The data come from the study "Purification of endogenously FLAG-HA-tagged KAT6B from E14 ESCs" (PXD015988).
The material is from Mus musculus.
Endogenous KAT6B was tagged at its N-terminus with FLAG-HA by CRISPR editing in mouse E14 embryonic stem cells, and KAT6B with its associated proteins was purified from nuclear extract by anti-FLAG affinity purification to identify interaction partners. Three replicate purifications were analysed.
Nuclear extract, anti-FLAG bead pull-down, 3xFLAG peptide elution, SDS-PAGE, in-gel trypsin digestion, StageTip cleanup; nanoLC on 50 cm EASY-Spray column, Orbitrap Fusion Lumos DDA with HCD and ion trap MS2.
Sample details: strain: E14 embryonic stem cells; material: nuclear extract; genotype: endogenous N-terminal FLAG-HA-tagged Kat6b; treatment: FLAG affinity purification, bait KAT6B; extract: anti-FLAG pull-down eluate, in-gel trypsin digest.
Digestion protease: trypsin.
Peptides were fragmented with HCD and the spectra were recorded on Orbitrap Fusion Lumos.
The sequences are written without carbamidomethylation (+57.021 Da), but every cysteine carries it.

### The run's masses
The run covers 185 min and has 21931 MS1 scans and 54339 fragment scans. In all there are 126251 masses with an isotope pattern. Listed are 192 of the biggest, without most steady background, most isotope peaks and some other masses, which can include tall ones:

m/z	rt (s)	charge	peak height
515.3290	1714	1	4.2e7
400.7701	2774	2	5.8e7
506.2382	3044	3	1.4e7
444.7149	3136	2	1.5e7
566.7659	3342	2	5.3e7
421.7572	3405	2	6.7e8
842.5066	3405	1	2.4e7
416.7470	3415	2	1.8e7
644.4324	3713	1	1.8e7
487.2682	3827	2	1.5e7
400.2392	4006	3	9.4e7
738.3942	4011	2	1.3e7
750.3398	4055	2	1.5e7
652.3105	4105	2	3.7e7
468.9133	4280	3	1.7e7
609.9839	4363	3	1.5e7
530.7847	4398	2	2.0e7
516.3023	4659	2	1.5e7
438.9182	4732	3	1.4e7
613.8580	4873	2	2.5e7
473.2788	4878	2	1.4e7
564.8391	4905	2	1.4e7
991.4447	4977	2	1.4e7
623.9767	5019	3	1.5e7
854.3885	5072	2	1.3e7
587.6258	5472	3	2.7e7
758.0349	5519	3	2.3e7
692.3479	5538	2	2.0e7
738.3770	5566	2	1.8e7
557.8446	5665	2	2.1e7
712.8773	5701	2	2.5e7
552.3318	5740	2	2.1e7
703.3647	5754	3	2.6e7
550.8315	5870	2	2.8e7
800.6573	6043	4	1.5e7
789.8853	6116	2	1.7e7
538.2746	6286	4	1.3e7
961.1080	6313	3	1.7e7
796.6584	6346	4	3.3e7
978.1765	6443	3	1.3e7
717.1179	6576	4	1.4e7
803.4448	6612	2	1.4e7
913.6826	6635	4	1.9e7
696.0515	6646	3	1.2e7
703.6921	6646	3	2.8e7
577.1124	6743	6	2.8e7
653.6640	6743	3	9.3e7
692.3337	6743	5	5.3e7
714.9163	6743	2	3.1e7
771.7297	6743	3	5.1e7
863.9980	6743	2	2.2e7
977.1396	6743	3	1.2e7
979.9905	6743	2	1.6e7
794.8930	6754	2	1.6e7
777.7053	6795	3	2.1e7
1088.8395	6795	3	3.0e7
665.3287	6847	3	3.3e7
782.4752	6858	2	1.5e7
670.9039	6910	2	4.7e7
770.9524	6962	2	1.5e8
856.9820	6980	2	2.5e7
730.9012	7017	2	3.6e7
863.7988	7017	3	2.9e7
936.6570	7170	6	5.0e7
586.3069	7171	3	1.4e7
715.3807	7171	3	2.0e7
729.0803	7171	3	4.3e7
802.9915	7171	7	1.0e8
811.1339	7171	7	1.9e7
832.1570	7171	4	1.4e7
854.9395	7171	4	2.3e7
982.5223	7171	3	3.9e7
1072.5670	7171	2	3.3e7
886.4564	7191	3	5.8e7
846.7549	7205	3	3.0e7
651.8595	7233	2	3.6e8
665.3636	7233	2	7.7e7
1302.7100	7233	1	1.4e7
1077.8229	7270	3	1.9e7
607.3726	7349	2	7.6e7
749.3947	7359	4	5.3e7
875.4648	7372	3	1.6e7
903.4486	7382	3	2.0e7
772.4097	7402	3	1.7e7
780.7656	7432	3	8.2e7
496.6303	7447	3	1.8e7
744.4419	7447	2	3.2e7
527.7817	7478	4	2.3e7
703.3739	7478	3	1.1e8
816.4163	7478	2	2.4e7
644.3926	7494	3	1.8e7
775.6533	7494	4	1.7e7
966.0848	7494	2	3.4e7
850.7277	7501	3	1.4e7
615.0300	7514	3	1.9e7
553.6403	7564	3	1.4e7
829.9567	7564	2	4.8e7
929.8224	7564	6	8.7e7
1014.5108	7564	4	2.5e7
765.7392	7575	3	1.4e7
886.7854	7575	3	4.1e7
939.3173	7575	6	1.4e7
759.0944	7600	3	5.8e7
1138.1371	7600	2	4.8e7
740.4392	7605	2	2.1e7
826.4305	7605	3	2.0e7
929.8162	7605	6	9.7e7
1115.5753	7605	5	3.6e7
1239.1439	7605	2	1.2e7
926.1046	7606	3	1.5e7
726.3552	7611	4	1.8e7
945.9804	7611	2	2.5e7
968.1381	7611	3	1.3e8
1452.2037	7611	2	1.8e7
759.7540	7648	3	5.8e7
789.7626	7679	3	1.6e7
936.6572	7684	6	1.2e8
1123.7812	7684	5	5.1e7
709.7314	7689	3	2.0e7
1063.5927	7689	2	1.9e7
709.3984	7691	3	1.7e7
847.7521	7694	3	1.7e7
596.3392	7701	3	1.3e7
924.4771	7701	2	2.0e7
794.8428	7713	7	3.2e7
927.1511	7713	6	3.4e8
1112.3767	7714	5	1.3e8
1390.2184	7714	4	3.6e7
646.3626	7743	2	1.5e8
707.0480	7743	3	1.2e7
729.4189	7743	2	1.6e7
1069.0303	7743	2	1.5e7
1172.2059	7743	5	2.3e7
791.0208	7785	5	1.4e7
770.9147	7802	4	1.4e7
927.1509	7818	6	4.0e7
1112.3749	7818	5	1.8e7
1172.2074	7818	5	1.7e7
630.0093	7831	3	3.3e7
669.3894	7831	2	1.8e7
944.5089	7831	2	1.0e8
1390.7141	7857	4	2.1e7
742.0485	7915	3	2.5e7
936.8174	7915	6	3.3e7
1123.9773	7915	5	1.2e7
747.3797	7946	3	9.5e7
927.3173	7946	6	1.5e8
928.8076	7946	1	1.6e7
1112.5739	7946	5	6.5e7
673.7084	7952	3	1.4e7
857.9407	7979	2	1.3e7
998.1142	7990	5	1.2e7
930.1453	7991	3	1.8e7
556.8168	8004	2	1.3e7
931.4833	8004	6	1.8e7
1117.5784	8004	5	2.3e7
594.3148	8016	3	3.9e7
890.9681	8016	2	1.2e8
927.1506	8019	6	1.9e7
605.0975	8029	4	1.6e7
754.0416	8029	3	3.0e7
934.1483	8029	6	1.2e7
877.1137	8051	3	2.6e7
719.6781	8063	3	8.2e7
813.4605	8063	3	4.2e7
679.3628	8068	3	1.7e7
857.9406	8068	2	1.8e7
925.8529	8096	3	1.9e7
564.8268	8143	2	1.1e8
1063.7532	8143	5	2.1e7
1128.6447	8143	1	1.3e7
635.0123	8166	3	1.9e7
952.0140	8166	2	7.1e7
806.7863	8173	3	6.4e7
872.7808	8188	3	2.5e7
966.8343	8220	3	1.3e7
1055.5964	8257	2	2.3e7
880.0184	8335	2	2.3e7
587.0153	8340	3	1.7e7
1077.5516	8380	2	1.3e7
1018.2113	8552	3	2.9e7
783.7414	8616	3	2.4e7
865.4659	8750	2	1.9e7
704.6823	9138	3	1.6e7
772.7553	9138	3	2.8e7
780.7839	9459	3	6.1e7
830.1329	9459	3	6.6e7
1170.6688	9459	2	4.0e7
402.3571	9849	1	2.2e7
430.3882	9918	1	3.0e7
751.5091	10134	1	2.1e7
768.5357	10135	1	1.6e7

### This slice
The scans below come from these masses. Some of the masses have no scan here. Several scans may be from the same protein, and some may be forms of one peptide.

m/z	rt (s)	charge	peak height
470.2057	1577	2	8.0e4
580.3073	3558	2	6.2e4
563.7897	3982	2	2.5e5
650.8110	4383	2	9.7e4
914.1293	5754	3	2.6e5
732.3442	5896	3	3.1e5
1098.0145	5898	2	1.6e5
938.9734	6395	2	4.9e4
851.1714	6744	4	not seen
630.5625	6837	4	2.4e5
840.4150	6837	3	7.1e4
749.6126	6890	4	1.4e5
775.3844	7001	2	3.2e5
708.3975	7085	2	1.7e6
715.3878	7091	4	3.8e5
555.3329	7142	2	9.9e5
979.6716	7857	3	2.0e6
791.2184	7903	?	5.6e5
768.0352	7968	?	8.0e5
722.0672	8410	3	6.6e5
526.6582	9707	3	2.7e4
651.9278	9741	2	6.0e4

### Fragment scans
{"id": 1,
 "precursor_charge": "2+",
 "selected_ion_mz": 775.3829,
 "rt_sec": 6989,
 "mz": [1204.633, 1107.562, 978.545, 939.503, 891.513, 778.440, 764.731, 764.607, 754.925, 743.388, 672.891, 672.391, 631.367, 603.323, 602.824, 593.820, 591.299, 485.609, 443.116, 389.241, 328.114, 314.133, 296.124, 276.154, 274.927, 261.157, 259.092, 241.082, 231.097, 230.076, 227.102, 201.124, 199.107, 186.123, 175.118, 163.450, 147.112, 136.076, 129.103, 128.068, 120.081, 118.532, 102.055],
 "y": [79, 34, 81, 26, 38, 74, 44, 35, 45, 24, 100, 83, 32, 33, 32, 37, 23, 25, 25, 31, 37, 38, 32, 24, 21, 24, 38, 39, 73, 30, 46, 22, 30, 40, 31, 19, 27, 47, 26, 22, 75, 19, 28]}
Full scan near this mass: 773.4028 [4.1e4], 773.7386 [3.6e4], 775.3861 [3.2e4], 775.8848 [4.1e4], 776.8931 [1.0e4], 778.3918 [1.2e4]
Marked peaks: {"a1": 102.055, "F immonium": 120.081, "y1-H2O": 129.103, "y1": 147.112, "int. PE-CO": 199.107, "int. SL": 201.124, "int. PE": 227.102, "a2": 231.097, "b2-H2O": 241.082, "b2": 259.092, "int. LF": 261.157, "y2": 276.154, "int. ESP-H2O": 296.124, "int. ESP": 314.133, "b3-H2O": 328.114, "y3": 389.241, "y10-H2O 2+": 593.820, "y10 2+": 602.824, "y10 2+ isotope": 603.323, "y5": 631.367, "y6": 778.440, "y7": 891.513, "y8": 978.545, "y10": 1204.633}
Best candidate: EESPESLFLELEK (99%)
Source protein: Protein virilizer homolog (Virma, A2AIV2)

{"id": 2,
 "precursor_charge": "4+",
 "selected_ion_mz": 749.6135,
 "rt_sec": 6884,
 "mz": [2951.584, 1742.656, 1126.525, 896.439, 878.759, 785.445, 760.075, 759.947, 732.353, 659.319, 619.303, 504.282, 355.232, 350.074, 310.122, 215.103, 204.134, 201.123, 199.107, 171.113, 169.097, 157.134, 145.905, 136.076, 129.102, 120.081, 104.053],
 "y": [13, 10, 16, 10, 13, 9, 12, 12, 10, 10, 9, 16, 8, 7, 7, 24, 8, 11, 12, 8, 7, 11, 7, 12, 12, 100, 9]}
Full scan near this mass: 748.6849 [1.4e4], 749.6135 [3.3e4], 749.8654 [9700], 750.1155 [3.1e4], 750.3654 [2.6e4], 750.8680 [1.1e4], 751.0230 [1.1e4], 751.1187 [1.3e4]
Marked peaks: {"M immonium": 104.053, "F immonium": 120.081, "y1-H2O": 129.102, "int. IG": 171.113, "int. PT": 199.107, "y2": 204.134, "b2": 215.103, "y5": 504.282, "y6": 619.303, "y25 4+": 659.319, "y20 3+": 732.353, "y25 3+": 878.759, "y21 2+": 1126.525}
Best candidate: VDFPTAIGVVLERDDGSTMMEIDGDKGK (90%)
Source protein: Actin-like protein 6A (Actl6a, Q9Z2N8)

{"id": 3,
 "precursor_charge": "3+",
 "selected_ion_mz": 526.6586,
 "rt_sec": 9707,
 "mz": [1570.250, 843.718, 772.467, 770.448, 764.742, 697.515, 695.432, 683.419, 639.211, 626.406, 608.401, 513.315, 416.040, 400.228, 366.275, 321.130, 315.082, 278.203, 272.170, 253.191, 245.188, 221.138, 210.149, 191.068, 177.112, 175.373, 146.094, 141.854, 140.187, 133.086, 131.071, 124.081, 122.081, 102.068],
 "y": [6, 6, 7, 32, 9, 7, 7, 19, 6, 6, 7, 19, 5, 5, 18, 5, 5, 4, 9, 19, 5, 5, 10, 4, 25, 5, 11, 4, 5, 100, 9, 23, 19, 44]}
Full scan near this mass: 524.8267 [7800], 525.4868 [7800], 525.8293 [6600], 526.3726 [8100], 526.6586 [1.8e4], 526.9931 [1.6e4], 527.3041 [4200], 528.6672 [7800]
Marked peaks: {"b2": 253.191, "y2": 272.170, "b3": 366.275, "y3": 400.228, "y4": 513.315, "b5": 608.401, "y5": 626.406, "y6": 683.419, "b6": 695.432, "y7": 770.448}
Best candidate: (+26.02)-LLLLESISGLLQPR (85%)
Source protein: Proline-, glutamic acid- and leucine-rich protein 1 (Pelp1, Q9DBD5)

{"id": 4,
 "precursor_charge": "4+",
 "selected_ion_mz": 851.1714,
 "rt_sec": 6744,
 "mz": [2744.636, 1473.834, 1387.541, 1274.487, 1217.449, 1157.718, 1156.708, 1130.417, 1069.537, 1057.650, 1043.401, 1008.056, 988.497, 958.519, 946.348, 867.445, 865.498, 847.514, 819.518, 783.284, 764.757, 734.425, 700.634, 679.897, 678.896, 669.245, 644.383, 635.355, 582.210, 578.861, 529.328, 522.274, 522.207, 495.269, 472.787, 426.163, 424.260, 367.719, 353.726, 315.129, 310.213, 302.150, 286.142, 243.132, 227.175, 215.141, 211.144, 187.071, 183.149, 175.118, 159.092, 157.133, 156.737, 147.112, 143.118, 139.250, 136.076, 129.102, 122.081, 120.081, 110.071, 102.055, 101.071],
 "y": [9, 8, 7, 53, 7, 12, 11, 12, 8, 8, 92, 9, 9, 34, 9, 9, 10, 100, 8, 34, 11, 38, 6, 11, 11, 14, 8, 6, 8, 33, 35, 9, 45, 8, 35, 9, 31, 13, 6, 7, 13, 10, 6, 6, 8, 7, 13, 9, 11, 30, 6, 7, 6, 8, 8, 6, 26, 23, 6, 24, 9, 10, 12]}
Marked peaks: {"Q immonium": 101.071, "E immonium": 102.055, "H immonium": 110.071, "Y immonium": 136.076, "y1": 175.118, "int. LP-CO": 183.149, "int. GE": 187.071, "int. LP": 211.144, "int. VLP": 310.213, "int. QGE": 315.129, "b6 2+": 367.719, "b7 2+": 424.260, "b8 2+": 472.787, "y8 2+": 522.207, "b4": 522.274, "b9 2+": 529.328, "b10 2+": 578.861, "y4": 582.210, "b5": 635.355, "b11 2+": 644.383, "y5": 669.245, "b12-H2O 2+": 678.896, "b6": 734.425, "y6": 783.284, "a7": 819.518, "b7": 847.514, "b15 2+": 865.498, "y7": 946.348, "b17 2+": 958.519, "b18 2+": 1008.056, "y8": 1043.401, "b9": 1057.650, "b10": 1156.708, "b10 isotope": 1157.718, "y11": 1274.487}
Best candidate: RLHDLVLPLVMSVQQGEVLGSSPYNSSCCR (99%)
Source protein: Proline-, glutamic acid- and leucine-rich protein 1 (Pelp1, Q9DBD5)

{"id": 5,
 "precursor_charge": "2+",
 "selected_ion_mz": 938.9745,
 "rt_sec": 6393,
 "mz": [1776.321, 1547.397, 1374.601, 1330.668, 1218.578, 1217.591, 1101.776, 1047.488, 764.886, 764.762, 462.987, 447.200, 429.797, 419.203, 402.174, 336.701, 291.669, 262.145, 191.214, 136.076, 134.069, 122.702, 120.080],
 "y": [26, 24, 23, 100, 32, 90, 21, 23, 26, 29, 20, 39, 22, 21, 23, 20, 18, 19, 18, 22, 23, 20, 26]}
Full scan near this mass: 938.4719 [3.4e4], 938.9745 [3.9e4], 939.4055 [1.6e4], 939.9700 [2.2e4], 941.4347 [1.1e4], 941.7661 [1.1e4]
Marked peaks: {"F immonium": 120.080, "a6": 419.203, "b6": 447.200, "y9": 1047.488, "y11": 1217.591, "y12": 1330.668}
Best candidate: FGGGGAVLGIDNVCELAAR isolated at M+1 (60%)
Source protein: Nuclear receptor subfamily 2 group F member 6 (Nr2f6, P43136), if the peptide is right

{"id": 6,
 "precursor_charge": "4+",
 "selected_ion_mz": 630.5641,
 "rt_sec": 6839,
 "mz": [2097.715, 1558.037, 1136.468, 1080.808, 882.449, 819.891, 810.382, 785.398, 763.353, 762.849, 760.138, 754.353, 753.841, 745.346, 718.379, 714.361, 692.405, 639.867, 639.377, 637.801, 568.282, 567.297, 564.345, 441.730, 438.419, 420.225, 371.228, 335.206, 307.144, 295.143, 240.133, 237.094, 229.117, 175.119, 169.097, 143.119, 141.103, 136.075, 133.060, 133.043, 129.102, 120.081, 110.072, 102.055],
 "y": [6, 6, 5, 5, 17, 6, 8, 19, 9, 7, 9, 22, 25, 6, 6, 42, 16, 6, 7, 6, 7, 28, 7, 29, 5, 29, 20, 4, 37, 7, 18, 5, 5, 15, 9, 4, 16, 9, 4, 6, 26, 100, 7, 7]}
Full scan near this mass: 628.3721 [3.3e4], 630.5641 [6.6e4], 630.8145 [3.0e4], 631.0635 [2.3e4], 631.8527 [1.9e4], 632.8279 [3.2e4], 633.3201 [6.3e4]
Marked peaks: {"a1": 102.055, "H immonium": 110.072, "F immonium": 120.081, "y1-H2O": 129.102, "C(cam) immonium": 133.043, "Y immonium": 136.075, "int. PA-CO": 141.103, "int. PA": 169.097, "b2-H2O": 240.133, "int. FF": 295.143, "y2": 307.144, "b3": 371.228, "y3": 420.225, "y7 2+": 441.730, "y4": 567.297, "b10 2+": 637.801, "y5": 714.361, "b12-H2O 2+": 753.841, "b12 2+": 762.849, "b12 2+ isotope": 763.353, "y6": 785.398, "b13-H2O 2+": 810.382, "y7": 882.449}
Best candidate: EKLTELM(+15.99)FEHYSIPAFFLCK (90%)
Source protein: Actin-like protein 6A (Actl6a, Q9Z2N8)

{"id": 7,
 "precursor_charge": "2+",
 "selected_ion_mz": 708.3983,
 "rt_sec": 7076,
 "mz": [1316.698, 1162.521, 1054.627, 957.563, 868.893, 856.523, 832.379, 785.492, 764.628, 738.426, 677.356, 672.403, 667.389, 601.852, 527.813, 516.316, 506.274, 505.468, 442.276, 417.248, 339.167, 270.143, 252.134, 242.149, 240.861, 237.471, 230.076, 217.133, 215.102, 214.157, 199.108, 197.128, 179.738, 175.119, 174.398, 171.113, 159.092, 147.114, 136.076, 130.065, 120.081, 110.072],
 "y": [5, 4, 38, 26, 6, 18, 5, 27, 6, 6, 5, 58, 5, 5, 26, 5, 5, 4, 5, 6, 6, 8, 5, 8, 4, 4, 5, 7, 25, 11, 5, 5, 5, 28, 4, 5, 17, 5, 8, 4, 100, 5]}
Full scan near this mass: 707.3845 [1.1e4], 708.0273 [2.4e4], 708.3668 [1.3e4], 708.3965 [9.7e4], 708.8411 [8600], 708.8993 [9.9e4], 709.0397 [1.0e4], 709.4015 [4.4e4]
Marked peaks: {"F immonium": 120.081, "int. IG": 171.113, "y1": 175.119, "int. PT": 199.108, "b2": 215.102, "int. AIG": 242.149, "int. PTA-H2O": 252.134, "int. PTA": 270.143, "y3": 417.248, "y4": 516.316, "y10 2+": 527.813, "y6": 672.403, "y7": 785.492, "y8": 856.523, "y9": 957.563, "y10": 1054.627, "y12": 1316.698}
Best candidate: VDFPTAIGVVLER (99%)
Source protein: Actin-like protein 6A (Actl6a, Q9Z2N8)

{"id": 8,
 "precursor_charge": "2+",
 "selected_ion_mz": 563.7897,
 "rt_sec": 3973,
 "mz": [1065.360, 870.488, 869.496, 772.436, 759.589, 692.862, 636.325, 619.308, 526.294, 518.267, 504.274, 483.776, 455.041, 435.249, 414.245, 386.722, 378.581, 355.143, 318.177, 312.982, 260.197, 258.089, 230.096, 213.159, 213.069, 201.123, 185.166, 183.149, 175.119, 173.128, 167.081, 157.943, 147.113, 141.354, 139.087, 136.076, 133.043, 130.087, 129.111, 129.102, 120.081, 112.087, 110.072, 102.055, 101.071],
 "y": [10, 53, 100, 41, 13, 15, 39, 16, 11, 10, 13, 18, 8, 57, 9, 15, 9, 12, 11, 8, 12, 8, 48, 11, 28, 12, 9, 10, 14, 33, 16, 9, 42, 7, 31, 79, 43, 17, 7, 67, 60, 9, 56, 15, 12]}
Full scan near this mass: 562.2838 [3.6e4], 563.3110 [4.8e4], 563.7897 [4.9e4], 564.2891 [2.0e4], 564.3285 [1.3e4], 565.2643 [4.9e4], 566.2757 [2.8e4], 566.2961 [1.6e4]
Marked peaks: {"y1-H2O": 129.102, "y1-NH3": 130.087, "a1": 133.043, "y1": 147.113, "a2": 230.096, "b2": 258.089, "y2": 260.197, "b3": 355.143, "y7 2+": 386.722, "y8 2+": 435.249, "y9 2+": 483.776, "b6": 636.325, "y7": 772.436, "y8": 869.496}
Best candidate: CPPPLACALK (99%)
Source protein: Proline-, glutamic acid- and leucine-rich protein 1 (Pelp1, Q9DBD5)

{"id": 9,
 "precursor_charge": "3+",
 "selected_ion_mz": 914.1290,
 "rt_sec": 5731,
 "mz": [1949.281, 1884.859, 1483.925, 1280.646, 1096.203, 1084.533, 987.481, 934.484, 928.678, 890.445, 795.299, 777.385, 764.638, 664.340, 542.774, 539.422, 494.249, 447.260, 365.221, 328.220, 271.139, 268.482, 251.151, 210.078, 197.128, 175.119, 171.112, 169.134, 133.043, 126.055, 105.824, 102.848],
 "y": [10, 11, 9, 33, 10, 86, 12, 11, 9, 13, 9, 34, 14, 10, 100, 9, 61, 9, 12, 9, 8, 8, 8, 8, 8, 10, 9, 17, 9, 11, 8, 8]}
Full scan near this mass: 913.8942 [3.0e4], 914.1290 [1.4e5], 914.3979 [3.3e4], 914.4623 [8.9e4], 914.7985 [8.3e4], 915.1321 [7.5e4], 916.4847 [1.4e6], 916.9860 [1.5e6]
Marked peaks: {"C(cam) immonium": 133.043, "a2": 169.134, "y1": 175.119, "b2": 197.128, "y9 2+": 494.249, "y10 2+": 542.774, "y6": 664.340, "y8": 890.445, "b10": 934.484, "y9": 987.481, "y10": 1084.533, "y12": 1280.646}
Best candidate: VPPLQSSGPACPTPAPVPPPEAPSSFR (90%)
Source protein: Proline-, glutamic acid- and leucine-rich protein 1 (Pelp1, Q9DBD5)

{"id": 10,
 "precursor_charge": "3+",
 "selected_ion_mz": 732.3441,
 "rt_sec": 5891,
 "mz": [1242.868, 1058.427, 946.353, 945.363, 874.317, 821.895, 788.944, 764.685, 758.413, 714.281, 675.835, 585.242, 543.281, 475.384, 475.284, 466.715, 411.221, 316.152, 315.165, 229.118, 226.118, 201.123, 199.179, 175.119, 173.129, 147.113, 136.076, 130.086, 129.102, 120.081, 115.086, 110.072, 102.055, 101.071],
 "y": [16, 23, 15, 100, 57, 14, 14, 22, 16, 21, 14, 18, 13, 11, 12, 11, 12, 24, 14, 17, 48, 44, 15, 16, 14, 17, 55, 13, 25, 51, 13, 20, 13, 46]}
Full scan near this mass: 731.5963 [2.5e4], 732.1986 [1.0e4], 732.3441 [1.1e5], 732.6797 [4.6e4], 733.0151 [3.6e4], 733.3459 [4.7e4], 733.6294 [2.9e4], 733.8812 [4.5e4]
Marked peaks: {"Q immonium": 101.071, "E immonium": 102.055, "Y immonium": 136.076, "y1": 175.119, "a2": 201.123, "int. PQ": 226.118, "b2": 229.118, "int. SLN": 315.165, "b3": 316.152, "b4-H2O": 411.221, "b5": 543.281, "y4": 585.242, "y5": 714.281, "y6": 874.317, "y7": 945.363, "y8": 1058.427}
Best candidate: LDSLNPQLQQLACECYSR (99%)
Source protein: Proline-, glutamic acid- and leucine-rich protein 1 (Pelp1, Q9DBD5)

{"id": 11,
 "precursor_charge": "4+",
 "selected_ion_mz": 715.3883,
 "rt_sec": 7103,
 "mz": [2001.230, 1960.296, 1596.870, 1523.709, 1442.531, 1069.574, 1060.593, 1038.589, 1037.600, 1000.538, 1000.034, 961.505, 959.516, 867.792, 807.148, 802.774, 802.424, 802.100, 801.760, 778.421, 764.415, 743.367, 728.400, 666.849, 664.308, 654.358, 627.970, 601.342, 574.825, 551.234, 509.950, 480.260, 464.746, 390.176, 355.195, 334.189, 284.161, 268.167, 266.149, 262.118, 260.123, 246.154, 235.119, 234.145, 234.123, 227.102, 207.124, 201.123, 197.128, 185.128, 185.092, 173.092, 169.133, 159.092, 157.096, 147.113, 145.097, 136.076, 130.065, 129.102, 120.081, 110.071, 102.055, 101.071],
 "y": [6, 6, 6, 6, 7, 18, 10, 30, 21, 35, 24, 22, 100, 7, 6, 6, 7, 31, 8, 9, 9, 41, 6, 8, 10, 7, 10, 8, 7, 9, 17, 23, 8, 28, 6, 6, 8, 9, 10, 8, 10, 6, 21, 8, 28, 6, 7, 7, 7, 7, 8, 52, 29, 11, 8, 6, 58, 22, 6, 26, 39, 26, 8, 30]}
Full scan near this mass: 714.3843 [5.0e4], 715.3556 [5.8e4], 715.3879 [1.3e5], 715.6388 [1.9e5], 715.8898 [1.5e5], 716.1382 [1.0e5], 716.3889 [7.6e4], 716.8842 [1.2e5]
Marked peaks: {"Q immonium": 101.071, "H immonium": 110.071, "a2": 145.097, "W immonium": 159.092, "b2": 173.092, "b3": 260.123, "int. SPV-H2O": 266.149, "int. PVA": 268.167, "int. SPV": 284.161, "int. PVH": 334.189, "int. ASPV": 355.195, "y8 2+": 480.260, "int. PVAPVH": 601.342, "y21 3+": 801.760, "y8": 959.516, "y17 2+": 1000.034, "y17 2+ isotope": 1000.538}
Best candidate: TASPVAPVHPPIQWAPHLPGLMCLLR (60%)
Source protein: Proline-, glutamic acid- and leucine-rich protein 1 (Pelp1, Q9DBD5), if the peptide is right

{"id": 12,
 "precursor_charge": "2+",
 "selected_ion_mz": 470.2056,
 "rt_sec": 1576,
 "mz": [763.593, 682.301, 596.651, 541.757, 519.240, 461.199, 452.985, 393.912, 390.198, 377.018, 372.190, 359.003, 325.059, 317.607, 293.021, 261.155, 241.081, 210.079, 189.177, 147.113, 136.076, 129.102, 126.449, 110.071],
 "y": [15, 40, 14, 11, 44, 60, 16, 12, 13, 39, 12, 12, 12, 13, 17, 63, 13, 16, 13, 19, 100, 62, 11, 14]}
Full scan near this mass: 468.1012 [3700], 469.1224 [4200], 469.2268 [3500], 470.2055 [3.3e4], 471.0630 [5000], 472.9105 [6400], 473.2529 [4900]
Marked peaks: {"y1-H2O": 129.102, "Y immonium": 136.076, "y1": 147.113, "b2-NH3": 241.081, "y3": 261.155, "y4-H2O": 372.190, "y4": 390.198, "prec-H2O 2+": 461.199, "y5": 519.240, "y6": 682.301}
Best candidate: QEYEEGGK (99%)
Source protein: Actin-like protein 6A (Actl6a, Q9Z2N8) (or a close relative)

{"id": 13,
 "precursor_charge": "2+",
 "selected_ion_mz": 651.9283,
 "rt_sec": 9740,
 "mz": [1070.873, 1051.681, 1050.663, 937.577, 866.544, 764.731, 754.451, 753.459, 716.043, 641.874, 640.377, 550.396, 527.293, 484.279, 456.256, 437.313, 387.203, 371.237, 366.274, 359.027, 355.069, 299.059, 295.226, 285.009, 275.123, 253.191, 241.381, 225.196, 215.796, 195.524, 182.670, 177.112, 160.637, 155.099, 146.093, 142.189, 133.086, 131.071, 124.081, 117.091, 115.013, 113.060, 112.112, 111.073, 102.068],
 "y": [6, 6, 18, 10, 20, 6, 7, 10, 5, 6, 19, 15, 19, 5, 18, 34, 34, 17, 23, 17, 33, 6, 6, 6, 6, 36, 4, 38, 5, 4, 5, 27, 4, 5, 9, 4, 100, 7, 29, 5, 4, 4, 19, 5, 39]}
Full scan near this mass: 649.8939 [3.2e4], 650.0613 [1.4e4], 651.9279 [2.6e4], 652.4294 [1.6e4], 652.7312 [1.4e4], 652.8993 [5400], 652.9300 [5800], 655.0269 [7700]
Marked peaks: {"a1": 112.112, "a2": 225.196, "b2": 253.191, "b3": 366.274, "b4": 437.313, "y4": 456.256, "y5": 527.293, "b5": 550.396, "y6": 640.377, "y7": 753.459, "y8": 866.544, "y9": 937.577, "y10": 1050.663}
Best candidate: (+26.02)-LLLALLLAPSPR (85%)
Source protein: Proline-, glutamic acid- and leucine-rich protein 1 (Pelp1, Q9DBD5)

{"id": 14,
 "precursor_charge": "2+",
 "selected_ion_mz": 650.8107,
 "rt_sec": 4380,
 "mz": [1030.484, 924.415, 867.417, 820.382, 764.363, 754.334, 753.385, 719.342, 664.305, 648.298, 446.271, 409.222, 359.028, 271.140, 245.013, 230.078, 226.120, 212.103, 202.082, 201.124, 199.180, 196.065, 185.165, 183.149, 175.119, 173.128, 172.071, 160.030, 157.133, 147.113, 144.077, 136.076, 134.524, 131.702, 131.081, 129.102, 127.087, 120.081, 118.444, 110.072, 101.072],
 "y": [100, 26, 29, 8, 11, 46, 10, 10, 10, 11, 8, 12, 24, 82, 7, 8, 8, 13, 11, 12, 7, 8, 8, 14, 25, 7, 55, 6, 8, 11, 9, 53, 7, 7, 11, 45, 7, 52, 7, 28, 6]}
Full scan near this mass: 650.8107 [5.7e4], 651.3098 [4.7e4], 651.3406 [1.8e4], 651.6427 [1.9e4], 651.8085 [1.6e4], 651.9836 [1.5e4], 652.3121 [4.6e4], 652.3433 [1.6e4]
Marked peaks: {"F immonium": 120.081, "Y immonium": 136.076, "a2": 144.077, "b2": 172.071, "int. IS-CO": 173.128, "y1": 175.119, "int. IS": 201.124, "b3": 271.140, "y3": 409.222, "y6": 754.334, "y7": 867.417, "y8": 1030.484}
Best candidate: NGVYISEESFR (99%)
Source protein: Kinesin-like protein KIF11 (Kif11, Q6P9P6)

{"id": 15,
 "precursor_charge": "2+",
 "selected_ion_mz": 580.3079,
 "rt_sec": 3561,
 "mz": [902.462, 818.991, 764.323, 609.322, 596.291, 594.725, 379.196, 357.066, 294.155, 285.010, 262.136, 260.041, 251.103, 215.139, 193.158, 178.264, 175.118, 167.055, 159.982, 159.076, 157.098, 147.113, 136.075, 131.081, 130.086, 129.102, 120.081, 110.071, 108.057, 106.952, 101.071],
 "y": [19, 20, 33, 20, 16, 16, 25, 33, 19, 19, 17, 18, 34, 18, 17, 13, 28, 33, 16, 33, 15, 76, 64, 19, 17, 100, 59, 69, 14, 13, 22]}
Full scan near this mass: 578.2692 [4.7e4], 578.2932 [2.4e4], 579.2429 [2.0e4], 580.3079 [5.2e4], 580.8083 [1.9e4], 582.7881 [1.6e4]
Marked peaks: {"H immonium": 110.071, "F immonium": 120.081, "y1-H2O": 129.102, "y1-NH3": 130.086, "a2": 131.081, "y1": 147.113, "b2": 159.076, "y2": 262.136, "int. VGH": 294.155, "y5": 609.322, "y8": 902.462}
Best candidate: SAVGHVFSLDK (99%)
Source protein: Protein virilizer homolog (Virma, A2AIV2)

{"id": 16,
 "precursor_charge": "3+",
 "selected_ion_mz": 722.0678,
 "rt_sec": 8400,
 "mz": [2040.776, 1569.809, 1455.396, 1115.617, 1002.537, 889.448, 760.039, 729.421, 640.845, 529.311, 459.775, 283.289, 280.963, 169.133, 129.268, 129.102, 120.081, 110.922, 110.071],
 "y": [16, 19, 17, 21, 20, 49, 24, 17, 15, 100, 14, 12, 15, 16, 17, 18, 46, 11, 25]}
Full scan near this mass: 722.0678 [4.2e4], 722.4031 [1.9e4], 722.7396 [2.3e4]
Marked peaks: {"H immonium": 110.071, "a2": 169.133, "b9 2+": 459.775, "y5": 529.311, "y7": 729.421, "y8": 889.448, "y9": 1002.537, "y10": 1115.617}
Best candidate: VPSALVTLHMLLCSIPLSGR (90%)
Source protein: Protein virilizer homolog (Virma, A2AIV2)

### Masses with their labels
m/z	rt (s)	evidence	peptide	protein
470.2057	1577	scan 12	QEYEEGGK	Actl6a (or a close relative)
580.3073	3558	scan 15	SAVGHVFSLDK	Virma
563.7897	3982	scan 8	CPPPLACALK	Pelp1
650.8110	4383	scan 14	NGVYISEESFR	Kif11
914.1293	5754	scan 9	VPPLQSSGPACPTPAPVPPPEAPSSFR	Pelp1
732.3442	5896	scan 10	LDSLNPQLQQLACECYSR	Pelp1
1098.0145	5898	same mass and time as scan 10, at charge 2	LDSLNPQLQQLACECYSR	Pelp1
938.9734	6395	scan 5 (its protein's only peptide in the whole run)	FGGGGAVLGIDNVCELAAR isolated at M+1 (uncertain)	Nr2f6, if the peptide is right (rests on one peptide)
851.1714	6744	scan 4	RLHDLVLPLVMSVQQGEVLGSSPYNSSCCR	Pelp1
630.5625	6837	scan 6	EKLTELM(+15.99)FEHYSIPAFFLCK	Actl6a
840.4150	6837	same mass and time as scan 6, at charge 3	EKLTELM(+15.99)FEHYSIPAFFLCK	Actl6a
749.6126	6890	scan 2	VDFPTAIGVVLERDDGSTMMEIDGDKGK	Actl6a
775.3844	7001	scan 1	EESPESLFLELEK	Virma
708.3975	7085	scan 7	VDFPTAIGVVLER	Actl6a
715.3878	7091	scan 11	TASPVAPVHPPIQWAPHLPGLMCLLR (uncertain)	Pelp1, if the peptide is right
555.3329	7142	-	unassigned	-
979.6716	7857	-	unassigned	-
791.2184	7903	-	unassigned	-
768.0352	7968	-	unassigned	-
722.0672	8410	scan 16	VPSALVTLHMLLCSIPLSGR	Virma
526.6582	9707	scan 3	(+26.02)-LLLLESISGLLQPR	Pelp1
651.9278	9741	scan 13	(+26.02)-LLLALLLAPSPR	Pelp1

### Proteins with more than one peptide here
- Scans 1, 15 and 16: 3 peptides of Protein virilizer homolog (Virma, A2AIV2). These scans cover residues 809-819, 1032-1051 and 1445-1457 of its 1811 residues.
- Scans 2, 6, 7 and 12: 4 peptides of Actin-like protein 6A (Actl6a, Q9Z2N8). These scans cover residues 35-62, 134-153 and 414-421 of its 429 residues. 1 of the peptides could also come from a close relative.
- Scans 3, 4, 8, 9, 10 and 13: 6 peptides of Proline-, glutamic acid- and leucine-rich protein 1 (Pelp1, Q9DBD5). These scans cover residues 35-48, 225-242, 548-577, 583-604 and 636-662 of its 1123 residues. Scan 11 may belong here too.